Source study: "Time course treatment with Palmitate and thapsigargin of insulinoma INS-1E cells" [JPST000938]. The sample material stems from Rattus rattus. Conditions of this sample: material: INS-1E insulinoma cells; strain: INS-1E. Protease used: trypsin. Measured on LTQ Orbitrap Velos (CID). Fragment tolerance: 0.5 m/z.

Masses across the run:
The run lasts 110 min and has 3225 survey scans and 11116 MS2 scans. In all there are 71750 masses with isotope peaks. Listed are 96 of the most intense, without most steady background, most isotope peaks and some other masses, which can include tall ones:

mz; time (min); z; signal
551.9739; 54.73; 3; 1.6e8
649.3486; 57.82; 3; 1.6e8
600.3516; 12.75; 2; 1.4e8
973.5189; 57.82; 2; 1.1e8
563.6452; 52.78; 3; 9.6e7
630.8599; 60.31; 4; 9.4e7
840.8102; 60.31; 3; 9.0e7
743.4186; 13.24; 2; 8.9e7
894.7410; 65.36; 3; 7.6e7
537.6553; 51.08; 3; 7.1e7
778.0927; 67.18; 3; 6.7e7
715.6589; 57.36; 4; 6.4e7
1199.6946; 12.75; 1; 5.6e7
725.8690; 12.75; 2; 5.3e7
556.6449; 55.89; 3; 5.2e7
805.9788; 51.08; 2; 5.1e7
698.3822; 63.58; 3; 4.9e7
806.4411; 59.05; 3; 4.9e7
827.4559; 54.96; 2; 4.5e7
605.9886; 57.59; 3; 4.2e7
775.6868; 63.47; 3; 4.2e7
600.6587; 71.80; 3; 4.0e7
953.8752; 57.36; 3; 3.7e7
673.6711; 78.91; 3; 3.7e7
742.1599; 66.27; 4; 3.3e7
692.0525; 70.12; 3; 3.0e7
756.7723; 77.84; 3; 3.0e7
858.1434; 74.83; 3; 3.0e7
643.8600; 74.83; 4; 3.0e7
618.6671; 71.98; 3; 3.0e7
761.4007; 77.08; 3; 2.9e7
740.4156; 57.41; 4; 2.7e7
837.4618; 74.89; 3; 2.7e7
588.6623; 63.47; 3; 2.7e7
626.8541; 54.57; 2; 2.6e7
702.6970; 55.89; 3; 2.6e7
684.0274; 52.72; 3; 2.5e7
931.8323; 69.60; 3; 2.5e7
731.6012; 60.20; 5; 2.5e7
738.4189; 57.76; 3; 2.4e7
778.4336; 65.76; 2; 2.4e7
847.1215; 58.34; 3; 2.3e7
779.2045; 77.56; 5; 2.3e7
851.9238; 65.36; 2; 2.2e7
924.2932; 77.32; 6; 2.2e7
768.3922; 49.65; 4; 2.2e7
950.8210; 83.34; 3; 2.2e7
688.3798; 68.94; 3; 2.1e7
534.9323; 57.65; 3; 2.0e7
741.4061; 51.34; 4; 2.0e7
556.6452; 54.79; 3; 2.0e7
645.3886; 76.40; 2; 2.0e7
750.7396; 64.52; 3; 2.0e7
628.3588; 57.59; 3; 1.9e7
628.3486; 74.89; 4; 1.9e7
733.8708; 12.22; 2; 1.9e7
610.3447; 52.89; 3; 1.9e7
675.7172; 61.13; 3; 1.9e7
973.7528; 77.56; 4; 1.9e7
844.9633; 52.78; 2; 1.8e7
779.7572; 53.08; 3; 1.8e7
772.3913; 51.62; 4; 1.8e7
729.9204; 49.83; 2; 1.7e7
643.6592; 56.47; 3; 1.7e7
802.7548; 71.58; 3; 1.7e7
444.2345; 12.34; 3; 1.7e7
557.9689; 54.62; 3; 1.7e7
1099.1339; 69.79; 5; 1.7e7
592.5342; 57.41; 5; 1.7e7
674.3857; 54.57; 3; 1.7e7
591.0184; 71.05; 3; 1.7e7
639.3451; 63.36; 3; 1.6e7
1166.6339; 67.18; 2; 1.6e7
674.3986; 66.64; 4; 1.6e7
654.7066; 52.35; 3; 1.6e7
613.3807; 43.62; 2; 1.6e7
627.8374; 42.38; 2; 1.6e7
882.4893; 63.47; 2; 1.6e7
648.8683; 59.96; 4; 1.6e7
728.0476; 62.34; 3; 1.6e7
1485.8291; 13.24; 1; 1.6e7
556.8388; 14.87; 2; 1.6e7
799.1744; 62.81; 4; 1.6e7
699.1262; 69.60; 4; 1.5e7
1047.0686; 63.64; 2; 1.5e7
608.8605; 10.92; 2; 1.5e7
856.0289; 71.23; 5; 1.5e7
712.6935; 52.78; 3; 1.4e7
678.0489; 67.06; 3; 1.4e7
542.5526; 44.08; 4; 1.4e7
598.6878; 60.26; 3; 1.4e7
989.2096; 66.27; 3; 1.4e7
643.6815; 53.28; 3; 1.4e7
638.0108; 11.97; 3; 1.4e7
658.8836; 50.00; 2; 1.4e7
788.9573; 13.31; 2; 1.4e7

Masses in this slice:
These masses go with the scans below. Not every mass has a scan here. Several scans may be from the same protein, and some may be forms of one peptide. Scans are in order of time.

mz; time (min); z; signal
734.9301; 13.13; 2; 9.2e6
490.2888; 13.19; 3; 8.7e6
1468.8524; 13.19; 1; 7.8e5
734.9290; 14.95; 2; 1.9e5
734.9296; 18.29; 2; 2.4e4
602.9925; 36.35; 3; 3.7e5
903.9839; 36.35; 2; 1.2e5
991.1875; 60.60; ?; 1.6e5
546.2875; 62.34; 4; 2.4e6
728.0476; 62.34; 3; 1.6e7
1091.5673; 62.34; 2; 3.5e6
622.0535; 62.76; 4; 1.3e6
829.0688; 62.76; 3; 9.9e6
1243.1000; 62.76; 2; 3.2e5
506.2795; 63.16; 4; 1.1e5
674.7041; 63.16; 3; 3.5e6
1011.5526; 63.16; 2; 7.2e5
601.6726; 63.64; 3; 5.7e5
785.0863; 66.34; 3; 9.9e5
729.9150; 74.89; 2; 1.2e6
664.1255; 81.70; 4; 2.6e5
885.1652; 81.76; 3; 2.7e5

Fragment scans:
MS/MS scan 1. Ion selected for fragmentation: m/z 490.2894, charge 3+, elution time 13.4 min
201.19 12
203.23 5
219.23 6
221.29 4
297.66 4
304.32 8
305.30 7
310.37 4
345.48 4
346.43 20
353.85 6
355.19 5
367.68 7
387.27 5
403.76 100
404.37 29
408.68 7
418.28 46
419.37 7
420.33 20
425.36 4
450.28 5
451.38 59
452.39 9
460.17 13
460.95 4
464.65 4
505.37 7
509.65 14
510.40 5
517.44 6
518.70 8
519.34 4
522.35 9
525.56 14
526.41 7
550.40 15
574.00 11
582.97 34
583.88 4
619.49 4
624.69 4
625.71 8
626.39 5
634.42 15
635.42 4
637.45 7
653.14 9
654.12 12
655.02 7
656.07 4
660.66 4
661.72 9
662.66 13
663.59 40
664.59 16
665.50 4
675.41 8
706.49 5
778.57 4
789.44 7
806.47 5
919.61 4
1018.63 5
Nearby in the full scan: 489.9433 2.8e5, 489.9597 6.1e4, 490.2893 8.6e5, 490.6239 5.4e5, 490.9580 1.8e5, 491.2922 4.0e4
Best match: [iTRAQ8plex]-DRDDIVK[iTRAQ8plex]
Conf.: confident, 98%
Other possibilities: nothing close
Protein: Plasma membrane calcium-transporting ATPase 1 (Atp2b1, P11505, Rattus norvegicus)
Ions assigned: 451.38 is y1 | 550.40 is y2 | 663.59 is y3 | 778.57 is y4 | 525.56 is y6(2+) | 420.33 is b1 | 346.43 is b3(2+) | 806.47 is b4 | 403.76 is b4(2+) | 919.61 is b5 | 460.17 is b5(2+) | 1018.63 is b6 | 509.65 is b6(2+) | 452.39 is y1 13C | 664.59 is y3 13C

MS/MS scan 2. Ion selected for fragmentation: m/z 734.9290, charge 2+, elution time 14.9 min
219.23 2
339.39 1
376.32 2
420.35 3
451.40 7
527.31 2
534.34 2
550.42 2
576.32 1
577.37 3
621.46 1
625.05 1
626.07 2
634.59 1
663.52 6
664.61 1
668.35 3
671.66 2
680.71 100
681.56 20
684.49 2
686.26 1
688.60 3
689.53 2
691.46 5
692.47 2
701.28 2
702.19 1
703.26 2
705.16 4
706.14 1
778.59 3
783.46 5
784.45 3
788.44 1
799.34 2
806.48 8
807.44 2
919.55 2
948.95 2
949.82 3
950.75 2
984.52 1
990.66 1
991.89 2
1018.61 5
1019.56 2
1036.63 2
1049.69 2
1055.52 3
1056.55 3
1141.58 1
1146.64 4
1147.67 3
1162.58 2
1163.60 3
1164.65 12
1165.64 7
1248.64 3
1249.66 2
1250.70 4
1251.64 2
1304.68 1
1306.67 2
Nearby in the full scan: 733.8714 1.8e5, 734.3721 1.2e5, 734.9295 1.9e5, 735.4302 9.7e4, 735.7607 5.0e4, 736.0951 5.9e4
The same neutral mass as scan 1, at another charge, but 2 min later. Shared peaks include scan 1's b1, b4, b5, b6, y1, y2 and y4.
Best match: [iTRAQ8plex]-DRDDIVK[iTRAQ8plex]
Conf.: fairly confident, 90%
Other possibilities: nothing close
Protein: Plasma membrane calcium-transporting ATPase 1 (Atp2b1, P11505, Rattus norvegicus)
Ions assigned: 451.40 is y1 | 550.42 is y2 | 778.59 is y4 | 420.35 is b1 | 691.46 is b3 | 806.48 is b4 | 919.55 is b5 | 1018.61 is b6 | 692.47 is b3 13C | 807.44 is b4 13C | 1019.56 is b6 13C

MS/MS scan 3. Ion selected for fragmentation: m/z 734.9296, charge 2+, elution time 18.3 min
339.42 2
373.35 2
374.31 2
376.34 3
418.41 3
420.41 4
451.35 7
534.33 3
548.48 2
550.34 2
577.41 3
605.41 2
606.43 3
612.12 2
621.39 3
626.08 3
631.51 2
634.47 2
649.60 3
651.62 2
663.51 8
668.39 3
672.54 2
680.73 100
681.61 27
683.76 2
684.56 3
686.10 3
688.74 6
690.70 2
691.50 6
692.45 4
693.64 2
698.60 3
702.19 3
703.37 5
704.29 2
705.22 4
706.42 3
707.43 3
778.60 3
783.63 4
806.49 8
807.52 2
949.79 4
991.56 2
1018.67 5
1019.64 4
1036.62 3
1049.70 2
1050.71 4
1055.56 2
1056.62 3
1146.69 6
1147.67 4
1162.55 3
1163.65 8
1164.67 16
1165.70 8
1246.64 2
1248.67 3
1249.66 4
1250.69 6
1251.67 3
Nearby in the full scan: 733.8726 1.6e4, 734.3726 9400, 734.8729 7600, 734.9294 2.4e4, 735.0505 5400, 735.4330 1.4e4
Same precursor as scan 2, but 3 min later. Recurring here: that scan's b1, b3, b4, b6, y1 and y4.
Best match: [iTRAQ8plex]-DRDDIVK[iTRAQ8plex]
Conf.: fairly confident, 90%
Other possibilities: nothing close
Protein: Plasma membrane calcium-transporting ATPase 1 (Atp2b1, P11505, Rattus norvegicus)
Ions assigned: 451.35 is y1 | 778.60 is y4 | 1049.70 is y6 | 420.41 is b1 | 691.50 is b3 | 806.49 is b4 | 1018.67 is b6 | 548.48 is a2 | 692.45 is b3 13C | 807.52 is b4 13C | 1019.64 is b6 13C

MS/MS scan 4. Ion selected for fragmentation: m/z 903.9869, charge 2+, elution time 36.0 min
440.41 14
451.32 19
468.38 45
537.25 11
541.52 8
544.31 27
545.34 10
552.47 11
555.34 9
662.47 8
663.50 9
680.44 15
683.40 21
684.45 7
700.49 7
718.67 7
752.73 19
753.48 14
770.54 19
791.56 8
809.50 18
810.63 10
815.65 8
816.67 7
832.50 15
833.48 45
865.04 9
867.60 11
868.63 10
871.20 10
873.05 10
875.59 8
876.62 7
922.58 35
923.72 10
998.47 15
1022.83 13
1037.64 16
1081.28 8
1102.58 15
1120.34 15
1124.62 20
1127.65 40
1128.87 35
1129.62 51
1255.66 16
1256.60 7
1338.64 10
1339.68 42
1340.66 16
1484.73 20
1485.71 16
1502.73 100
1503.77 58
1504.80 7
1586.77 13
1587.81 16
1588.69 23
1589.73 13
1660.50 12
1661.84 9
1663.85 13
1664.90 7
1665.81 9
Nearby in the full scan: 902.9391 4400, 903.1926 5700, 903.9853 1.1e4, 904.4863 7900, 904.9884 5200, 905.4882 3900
Best match: [iTRAQ8plex]-YSQSDLEQTK[iTRAQ8plex]
Conf.: confident, 99%
Other possibilities: nothing close
Protein: Structural maintenance of chromosomes protein 1A (Smc1a, Q9Z1M9, Rattus norvegicus)
Ions assigned: 451.32 is y1 | 552.47 is y2 | 680.44 is y3 | 809.50 is y4 | 922.58 is y5 | 1037.64 is y6 | 1124.62 is y7 | 1339.68 is y9 | 468.38 is b1 | 555.34 is b2 | 683.40 is b3 | 770.54 is b4 | 998.47 is b6 | 1127.65 is b7 | 1255.66 is b8 | 662.47 is y3-18 | 663.50 is y3-17 | 791.56 is y4-18 | 537.25 is b2-18 | 1338.64 is b9-18 | 440.41 is a1 | 684.45 is b3 13C | 810.63 is y4 13C | 923.72 is y5 13C | 1256.60 is b8 13C | 1340.66 is y9 13C

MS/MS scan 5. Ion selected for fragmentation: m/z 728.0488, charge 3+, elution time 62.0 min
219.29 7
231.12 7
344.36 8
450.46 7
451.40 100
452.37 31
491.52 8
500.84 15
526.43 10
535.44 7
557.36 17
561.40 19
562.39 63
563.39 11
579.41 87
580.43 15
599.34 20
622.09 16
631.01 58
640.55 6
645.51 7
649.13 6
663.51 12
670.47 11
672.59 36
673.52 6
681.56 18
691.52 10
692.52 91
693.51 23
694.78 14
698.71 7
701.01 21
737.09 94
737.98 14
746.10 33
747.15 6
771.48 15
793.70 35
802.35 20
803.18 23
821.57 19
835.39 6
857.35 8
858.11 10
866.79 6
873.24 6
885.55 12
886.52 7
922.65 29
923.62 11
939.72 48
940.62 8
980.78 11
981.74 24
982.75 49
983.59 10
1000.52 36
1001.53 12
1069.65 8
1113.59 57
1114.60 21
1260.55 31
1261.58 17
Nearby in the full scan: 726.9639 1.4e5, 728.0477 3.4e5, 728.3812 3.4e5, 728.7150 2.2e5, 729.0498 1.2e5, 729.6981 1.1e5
Best match: [iTRAQ8plex]-FM[Oxidation]ATNDLM[Oxidation]TELQK[iTRAQ8plex]
Conf.: confident, 99%
Other possibilities: nothing close
Protein: Cullin-associated NEDD8-dissociated protein 1 (Cand1, P97536, Rattus norvegicus)
Ions assigned: 451.40 is y1 | 579.41 is y2 | 692.52 is y3 | 821.57 is y4 | 922.65 is y5 | 1069.65 is y6 | 535.44 is y6(2+) | 599.34 is b2 | 670.47 is b3 | 771.48 is b4 | 885.55 is b5 | 1000.52 is b6 | 500.84 is b6(2+) | 1113.59 is b7 | 557.36 is b7(2+) | 1260.55 is b8 | 631.01 is b8(2+) | 681.56 is b9(2+) | 746.10 is b10(2+) | 802.35 is b11(2+) | 561.40 is y2-18 | 562.39 is y2-17 | 526.43 is y6-18(2+) | 640.55 is y8-18(2+) | 622.09 is b8-18(2+) | 672.59 is b9-18(2+) | 737.09 is b10-18(2+) | 793.70 is b11-18(2+) | 563.39 is y2-17 13C | 580.43 is y2 13C | 693.51 is y3 13C | 886.52 is b5 13C | 923.62 is y5 13C | 1001.53 is b6 13C | 1114.60 is b7 13C | 1261.58 is b8 13C

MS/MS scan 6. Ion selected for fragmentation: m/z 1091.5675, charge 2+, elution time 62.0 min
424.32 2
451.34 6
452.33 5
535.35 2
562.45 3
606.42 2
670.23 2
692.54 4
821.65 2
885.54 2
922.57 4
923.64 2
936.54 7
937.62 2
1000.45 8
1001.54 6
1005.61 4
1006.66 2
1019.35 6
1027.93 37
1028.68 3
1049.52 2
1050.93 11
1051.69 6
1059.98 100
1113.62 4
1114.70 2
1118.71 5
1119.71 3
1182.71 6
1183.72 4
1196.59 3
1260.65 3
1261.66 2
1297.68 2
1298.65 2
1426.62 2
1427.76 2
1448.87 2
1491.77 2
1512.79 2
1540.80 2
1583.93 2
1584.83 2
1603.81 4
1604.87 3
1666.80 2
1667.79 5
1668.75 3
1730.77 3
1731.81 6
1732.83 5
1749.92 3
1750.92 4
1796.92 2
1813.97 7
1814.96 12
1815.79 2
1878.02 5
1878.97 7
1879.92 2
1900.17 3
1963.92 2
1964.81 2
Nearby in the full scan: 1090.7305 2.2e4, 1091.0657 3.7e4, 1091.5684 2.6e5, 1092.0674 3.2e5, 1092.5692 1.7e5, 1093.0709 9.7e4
The same neutral mass as scan 5, in a different charge state and at about the same time. Recurring here: scan 5's b6, b7, b8, y1, y3, y4, y5 and y6(2+).
Best match: [iTRAQ8plex]-FM[Oxidation]ATNDLM[Oxidation]TELQK[iTRAQ8plex]
Conf.: confident, 99%
Other possibilities: nothing close
Protein: Cullin-associated NEDD8-dissociated protein 1 (Cand1, P97536, Rattus norvegicus)
Ions assigned: 451.34 is y1 | 692.54 is y3 | 821.65 is y4 | 922.57 is y5 | 535.35 is y6(2+) | 1182.71 is y7 | 1512.79 is y10 | 1730.77 is y12 | 452.33 is b1 | 885.54 is b5 | 1000.45 is b6 | 1113.62 is b7 | 1260.65 is b8 | 1603.81 is b11 | 1731.81 is b12 | 562.45 is y2-17 | 424.32 is a1 | 923.64 is y5 13C | 1001.54 is b6 13C | 1114.70 is b7 13C | 1183.72 is y7 13C | 1261.66 is b8 13C | 1604.87 is b11 13C | 1732.83 is b12 13C

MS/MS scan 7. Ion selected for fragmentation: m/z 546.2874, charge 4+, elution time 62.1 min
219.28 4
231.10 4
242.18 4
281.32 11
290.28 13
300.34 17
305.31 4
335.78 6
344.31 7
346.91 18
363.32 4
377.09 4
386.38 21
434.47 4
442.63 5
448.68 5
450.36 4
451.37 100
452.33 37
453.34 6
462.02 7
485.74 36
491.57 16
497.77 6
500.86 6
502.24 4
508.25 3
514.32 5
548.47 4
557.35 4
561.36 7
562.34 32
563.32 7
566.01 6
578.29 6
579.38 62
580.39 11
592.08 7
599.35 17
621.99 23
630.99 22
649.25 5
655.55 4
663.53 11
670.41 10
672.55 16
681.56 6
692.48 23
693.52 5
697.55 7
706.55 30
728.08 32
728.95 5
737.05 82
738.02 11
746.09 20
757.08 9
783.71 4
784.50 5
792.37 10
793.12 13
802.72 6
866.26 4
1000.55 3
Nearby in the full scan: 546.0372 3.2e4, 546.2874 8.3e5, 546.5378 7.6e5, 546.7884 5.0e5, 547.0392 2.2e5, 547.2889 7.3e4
The same neutral mass as scan 6, in a different charge state and at about the same time. Shared peaks include that scan's b6, y1 and y3.
Best match: [iTRAQ8plex]-FM[Oxidation]ATNDLM[Oxidation]TELQK[iTRAQ8plex]
Conf.: confident, 99%
Other possibilities: nothing close
Protein: Cullin-associated NEDD8-dissociated protein 1 (Cand1, P97536, Rattus norvegicus)
Ions assigned: 451.37 is y1 | 579.38 is y2 | 290.28 is y2(2+) | 692.48 is y3 | 346.91 is y3(2+) | 592.08 is y7(2+) | 706.55 is y9(2+) | 757.08 is y10(2+) | 792.37 is y11(2+) | 599.35 is b2 | 300.34 is b2(2+) | 670.41 is b3 | 386.38 is b4(2+) | 1000.55 is b6 | 500.86 is b6(2+) | 557.35 is b7(2+) | 630.99 is b8(2+) | 681.56 is b9(2+) | 746.09 is b10(2+) | 561.36 is y2-18 | 562.34 is y2-17 | 621.99 is b8-18(2+) | 672.55 is b9-18(2+) | 737.05 is b10-18(2+) | 563.32 is y2-17 13C | 580.39 is y2 13C | 693.52 is y3 13C

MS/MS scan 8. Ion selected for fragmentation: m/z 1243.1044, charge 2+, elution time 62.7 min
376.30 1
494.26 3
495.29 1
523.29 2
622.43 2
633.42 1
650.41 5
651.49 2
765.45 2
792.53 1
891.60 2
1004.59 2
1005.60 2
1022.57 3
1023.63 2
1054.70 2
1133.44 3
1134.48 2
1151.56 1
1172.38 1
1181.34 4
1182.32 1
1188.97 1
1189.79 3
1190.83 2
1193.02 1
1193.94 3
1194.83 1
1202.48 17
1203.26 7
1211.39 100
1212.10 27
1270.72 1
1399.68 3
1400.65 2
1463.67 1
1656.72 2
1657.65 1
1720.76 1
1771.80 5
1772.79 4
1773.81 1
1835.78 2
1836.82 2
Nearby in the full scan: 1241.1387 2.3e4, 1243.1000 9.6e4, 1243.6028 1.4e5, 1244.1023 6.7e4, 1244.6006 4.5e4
Best match: [iTRAQ8plex]-AFVSM[Oxidation]VYSEEGAEDRTFAR
Conf.: fairly confident, 90%
Other possibilities: nothing close
Protein: Structural maintenance of chromosomes protein 1A (Smc1a, Q9Z1M9, Rattus norvegicus)
Ions assigned: 494.26 is y4 | 650.41 is y5 | 765.45 is y6 | 1022.57 is y9 | 622.43 is b3 | 1835.78 is b14 | 1133.44 is y10-18 | 651.49 is y5 13C | 1023.63 is y9 13C | 1836.82 is b14 13C

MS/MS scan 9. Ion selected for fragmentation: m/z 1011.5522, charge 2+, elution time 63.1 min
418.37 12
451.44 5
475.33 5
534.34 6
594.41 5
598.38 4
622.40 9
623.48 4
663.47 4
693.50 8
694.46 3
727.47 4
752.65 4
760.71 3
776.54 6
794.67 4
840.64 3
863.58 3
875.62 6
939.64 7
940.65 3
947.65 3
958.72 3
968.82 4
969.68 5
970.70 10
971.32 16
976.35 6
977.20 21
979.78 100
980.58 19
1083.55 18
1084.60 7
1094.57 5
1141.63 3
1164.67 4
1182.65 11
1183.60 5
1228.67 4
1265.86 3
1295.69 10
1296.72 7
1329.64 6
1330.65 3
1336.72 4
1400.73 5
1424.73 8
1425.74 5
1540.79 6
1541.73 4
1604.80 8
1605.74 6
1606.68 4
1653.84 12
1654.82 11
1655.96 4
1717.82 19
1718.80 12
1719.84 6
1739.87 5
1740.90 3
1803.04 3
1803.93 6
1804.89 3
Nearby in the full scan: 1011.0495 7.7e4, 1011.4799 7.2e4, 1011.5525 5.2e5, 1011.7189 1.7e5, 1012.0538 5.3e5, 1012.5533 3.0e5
Best match: [iTRAQ8plex]-LGFATSSDVIEM[Oxidation]K[iTRAQ8plex]
Conf.: confident, 99%
Other possibilities: nothing close
Protein: Exosome RNA helicase MTR4 (Mtrex, A0A8I5ZXU0, Rattus norvegicus)
Ions assigned: 451.44 is y1 | 598.38 is y2 | 727.47 is y3 | 939.64 is y5 | 1141.63 is y7 | 1228.67 is y8 | 1329.64 is y9 | 1400.73 is y10 | 1604.80 is y12 | 418.37 is b1 | 475.33 is b2 | 622.40 is b3 | 693.50 is b4 | 1083.55 is b8 | 1182.65 is b9 | 1295.69 is b10 | 1424.73 is b11 | 776.54 is b5-18 | 863.58 is b6-18 | 1164.67 is b9-18 | 594.41 is a3 | 623.48 is b3 13C | 694.46 is b4 13C | 940.65 is y5 13C | 1084.60 is b8 13C | 1183.60 is b9 13C | 1296.72 is b10 13C | 1330.65 is y9 13C | 1425.74 is b11 13C | 1605.74 is y12 13C

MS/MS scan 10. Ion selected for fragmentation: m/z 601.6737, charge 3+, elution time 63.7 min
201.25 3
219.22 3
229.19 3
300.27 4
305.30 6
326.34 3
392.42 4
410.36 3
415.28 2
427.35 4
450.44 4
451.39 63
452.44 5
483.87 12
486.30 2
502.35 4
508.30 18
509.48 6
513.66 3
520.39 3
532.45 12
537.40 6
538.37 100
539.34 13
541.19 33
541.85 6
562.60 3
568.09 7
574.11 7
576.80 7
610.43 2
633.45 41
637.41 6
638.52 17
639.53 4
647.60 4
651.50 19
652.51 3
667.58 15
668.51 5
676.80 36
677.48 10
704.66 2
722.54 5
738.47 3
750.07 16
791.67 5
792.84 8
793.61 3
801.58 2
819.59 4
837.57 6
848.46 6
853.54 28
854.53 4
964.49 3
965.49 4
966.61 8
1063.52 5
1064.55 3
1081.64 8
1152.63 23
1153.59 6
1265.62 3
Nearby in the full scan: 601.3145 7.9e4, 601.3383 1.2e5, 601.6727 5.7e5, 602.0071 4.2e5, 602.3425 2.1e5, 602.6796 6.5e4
Best match: [iTRAQ8plex]-SFQGEIDALSK[iTRAQ8plex]
Conf.: confident, 99%
Other possibilities: nothing close
Protein: Homeobox protein cut-like 1 (Cux1, P53565, Rattus norvegicus)
Ions assigned: 451.39 is y1 | 538.37 is y2 | 651.50 is y3 | 326.34 is y3(2+) | 722.54 is y4 | 837.57 is y5 | 392.42 is b1 | 667.58 is b3 | 853.54 is b5 | 427.35 is b5(2+) | 966.61 is b6 | 483.87 is b6(2+) | 1081.64 is b7 | 541.19 is b7(2+) | 1152.63 is b8 | 676.80 is b10(2+) | 520.39 is y2-18 | 819.59 is y5-18 | 410.36 is y5-18(2+) | 532.45 is b7-18(2+) | 452.44 is y1 13C | 652.51 is y3 13C | 668.51 is b3 13C | 854.53 is b5 13C | 1153.59 is b8 13C

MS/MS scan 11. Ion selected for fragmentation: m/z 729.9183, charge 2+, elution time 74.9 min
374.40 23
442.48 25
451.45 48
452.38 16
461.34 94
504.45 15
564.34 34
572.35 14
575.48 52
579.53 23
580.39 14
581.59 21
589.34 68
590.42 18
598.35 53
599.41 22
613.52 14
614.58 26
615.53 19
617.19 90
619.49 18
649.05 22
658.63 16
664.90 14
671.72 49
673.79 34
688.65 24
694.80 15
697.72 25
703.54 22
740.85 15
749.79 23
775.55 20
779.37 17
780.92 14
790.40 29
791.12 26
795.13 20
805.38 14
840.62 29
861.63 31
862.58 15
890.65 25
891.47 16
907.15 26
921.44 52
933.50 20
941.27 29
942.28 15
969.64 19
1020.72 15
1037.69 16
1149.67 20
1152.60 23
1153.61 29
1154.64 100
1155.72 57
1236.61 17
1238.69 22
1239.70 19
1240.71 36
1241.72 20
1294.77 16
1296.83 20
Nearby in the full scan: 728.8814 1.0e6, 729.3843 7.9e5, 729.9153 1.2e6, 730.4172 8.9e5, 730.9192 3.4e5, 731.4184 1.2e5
Best match: not identified

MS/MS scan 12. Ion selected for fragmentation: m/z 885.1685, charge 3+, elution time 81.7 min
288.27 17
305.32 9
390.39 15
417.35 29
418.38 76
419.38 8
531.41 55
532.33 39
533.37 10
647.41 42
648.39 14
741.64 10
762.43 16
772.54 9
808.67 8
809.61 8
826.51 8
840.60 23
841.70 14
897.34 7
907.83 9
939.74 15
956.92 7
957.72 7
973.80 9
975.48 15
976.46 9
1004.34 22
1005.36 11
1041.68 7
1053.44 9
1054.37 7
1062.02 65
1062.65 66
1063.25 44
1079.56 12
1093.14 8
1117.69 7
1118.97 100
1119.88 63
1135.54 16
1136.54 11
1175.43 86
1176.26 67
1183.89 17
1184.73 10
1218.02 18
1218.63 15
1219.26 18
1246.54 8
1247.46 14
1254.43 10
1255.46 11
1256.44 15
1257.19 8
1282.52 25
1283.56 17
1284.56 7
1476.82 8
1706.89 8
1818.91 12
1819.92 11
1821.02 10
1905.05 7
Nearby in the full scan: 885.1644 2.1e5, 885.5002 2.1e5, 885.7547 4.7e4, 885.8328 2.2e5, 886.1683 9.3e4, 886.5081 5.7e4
Best match: [iTRAQ8plex]-IIPLVVK[iTRAQ8plex]FC[Carbamidomethyl]NVDDDELR
Conf.: confident, 99%
Other possibilities: nothing close
Protein: Cullin-associated NEDD8-dissociated protein 1 (Cand1, P97536, Rattus norvegicus)
Ions assigned: 288.27 is y2 | 417.35 is y3 | 532.33 is y4 | 647.41 is y5 | 762.43 is y6 | 975.48 is y8 | 1135.54 is y9 | 1282.52 is y10 | 907.83 is y12(2+) | 956.92 is y13(2+) | 1118.97 is y16(2+) | 418.38 is b1 | 531.41 is b2 | 741.64 is b4 | 840.60 is b5 | 939.74 is b6 | 897.34 is b10(2+) | 1004.34 is b12(2+) | 1183.89 is b15(2+) | 390.39 is a1 | 1062.02 is b13(2+) or y15(2+) | 419.38 is b1 13C | 533.37 is y4 13C | 648.39 is y5 13C | 841.70 is b5 13C | 976.46 is y8 13C | 1136.54 is y9 13C | 1283.56 is y10 13C

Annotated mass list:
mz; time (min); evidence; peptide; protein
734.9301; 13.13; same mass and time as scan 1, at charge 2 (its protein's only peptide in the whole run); [iTRAQ8plex]-DRDDIVK[iTRAQ8plex]; Atp2b1 (rests on one peptide)
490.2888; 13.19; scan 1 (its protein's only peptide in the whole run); [iTRAQ8plex]-DRDDIVK[iTRAQ8plex]; Atp2b1 (rests on one peptide)
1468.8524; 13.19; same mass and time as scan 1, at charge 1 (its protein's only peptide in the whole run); [iTRAQ8plex]-DRDDIVK[iTRAQ8plex]; Atp2b1 (rests on one peptide)
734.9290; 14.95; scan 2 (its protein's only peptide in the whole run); [iTRAQ8plex]-DRDDIVK[iTRAQ8plex]; Atp2b1 (rests on one peptide)
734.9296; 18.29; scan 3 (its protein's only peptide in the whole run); [iTRAQ8plex]-DRDDIVK[iTRAQ8plex]; Atp2b1 (rests on one peptide)
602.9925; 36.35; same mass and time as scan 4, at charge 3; [iTRAQ8plex]-YSQSDLEQTK[iTRAQ8plex]; Smc1a
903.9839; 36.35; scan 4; [iTRAQ8plex]-YSQSDLEQTK[iTRAQ8plex]; Smc1a
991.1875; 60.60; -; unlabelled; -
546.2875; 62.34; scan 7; [iTRAQ8plex]-FM[Oxidation]ATNDLM[Oxidation]TELQK[iTRAQ8plex]; Cand1
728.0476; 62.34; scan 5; [iTRAQ8plex]-FM[Oxidation]ATNDLM[Oxidation]TELQK[iTRAQ8plex]; Cand1
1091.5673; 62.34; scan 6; [iTRAQ8plex]-FM[Oxidation]ATNDLM[Oxidation]TELQK[iTRAQ8plex]; Cand1
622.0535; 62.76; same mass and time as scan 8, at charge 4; [iTRAQ8plex]-AFVSM[Oxidation]VYSEEGAEDRTFAR; Smc1a
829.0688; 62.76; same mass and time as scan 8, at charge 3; [iTRAQ8plex]-AFVSM[Oxidation]VYSEEGAEDRTFAR; Smc1a
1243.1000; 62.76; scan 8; [iTRAQ8plex]-AFVSM[Oxidation]VYSEEGAEDRTFAR; Smc1a
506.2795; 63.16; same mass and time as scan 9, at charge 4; [iTRAQ8plex]-LGFATSSDVIEM[Oxidation]K[iTRAQ8plex]; Mtrex
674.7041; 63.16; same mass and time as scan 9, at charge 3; [iTRAQ8plex]-LGFATSSDVIEM[Oxidation]K[iTRAQ8plex]; Mtrex
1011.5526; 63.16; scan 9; [iTRAQ8plex]-LGFATSSDVIEM[Oxidation]K[iTRAQ8plex]; Mtrex
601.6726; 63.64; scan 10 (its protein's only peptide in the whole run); [iTRAQ8plex]-SFQGEIDALSK[iTRAQ8plex]; Cux1 (rests on one peptide)
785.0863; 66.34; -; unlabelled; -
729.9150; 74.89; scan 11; unlabelled; -
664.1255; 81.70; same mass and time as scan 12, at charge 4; [iTRAQ8plex]-IIPLVVK[iTRAQ8plex]FC[Carbamidomethyl]NVDDDELR; Cand1
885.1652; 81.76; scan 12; [iTRAQ8plex]-IIPLVVK[iTRAQ8plex]FC[Carbamidomethyl]NVDDDELR; Cand1

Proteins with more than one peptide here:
- Scans 4 and 8: 2 peptides of Structural maintenance of chromosomes protein 1A (Smc1a, Q9Z1M9, Rattus norvegicus). These scans cover residues 78-96 and 714-723 of its 1233 residues.
- Scans 5, 6, 7 and 12: 2 peptides of Cullin-associated NEDD8-dissociated protein 1 (Cand1, P97536, Rattus norvegicus). These scans cover residues 24-36 and 256-272 of its 1230 residues.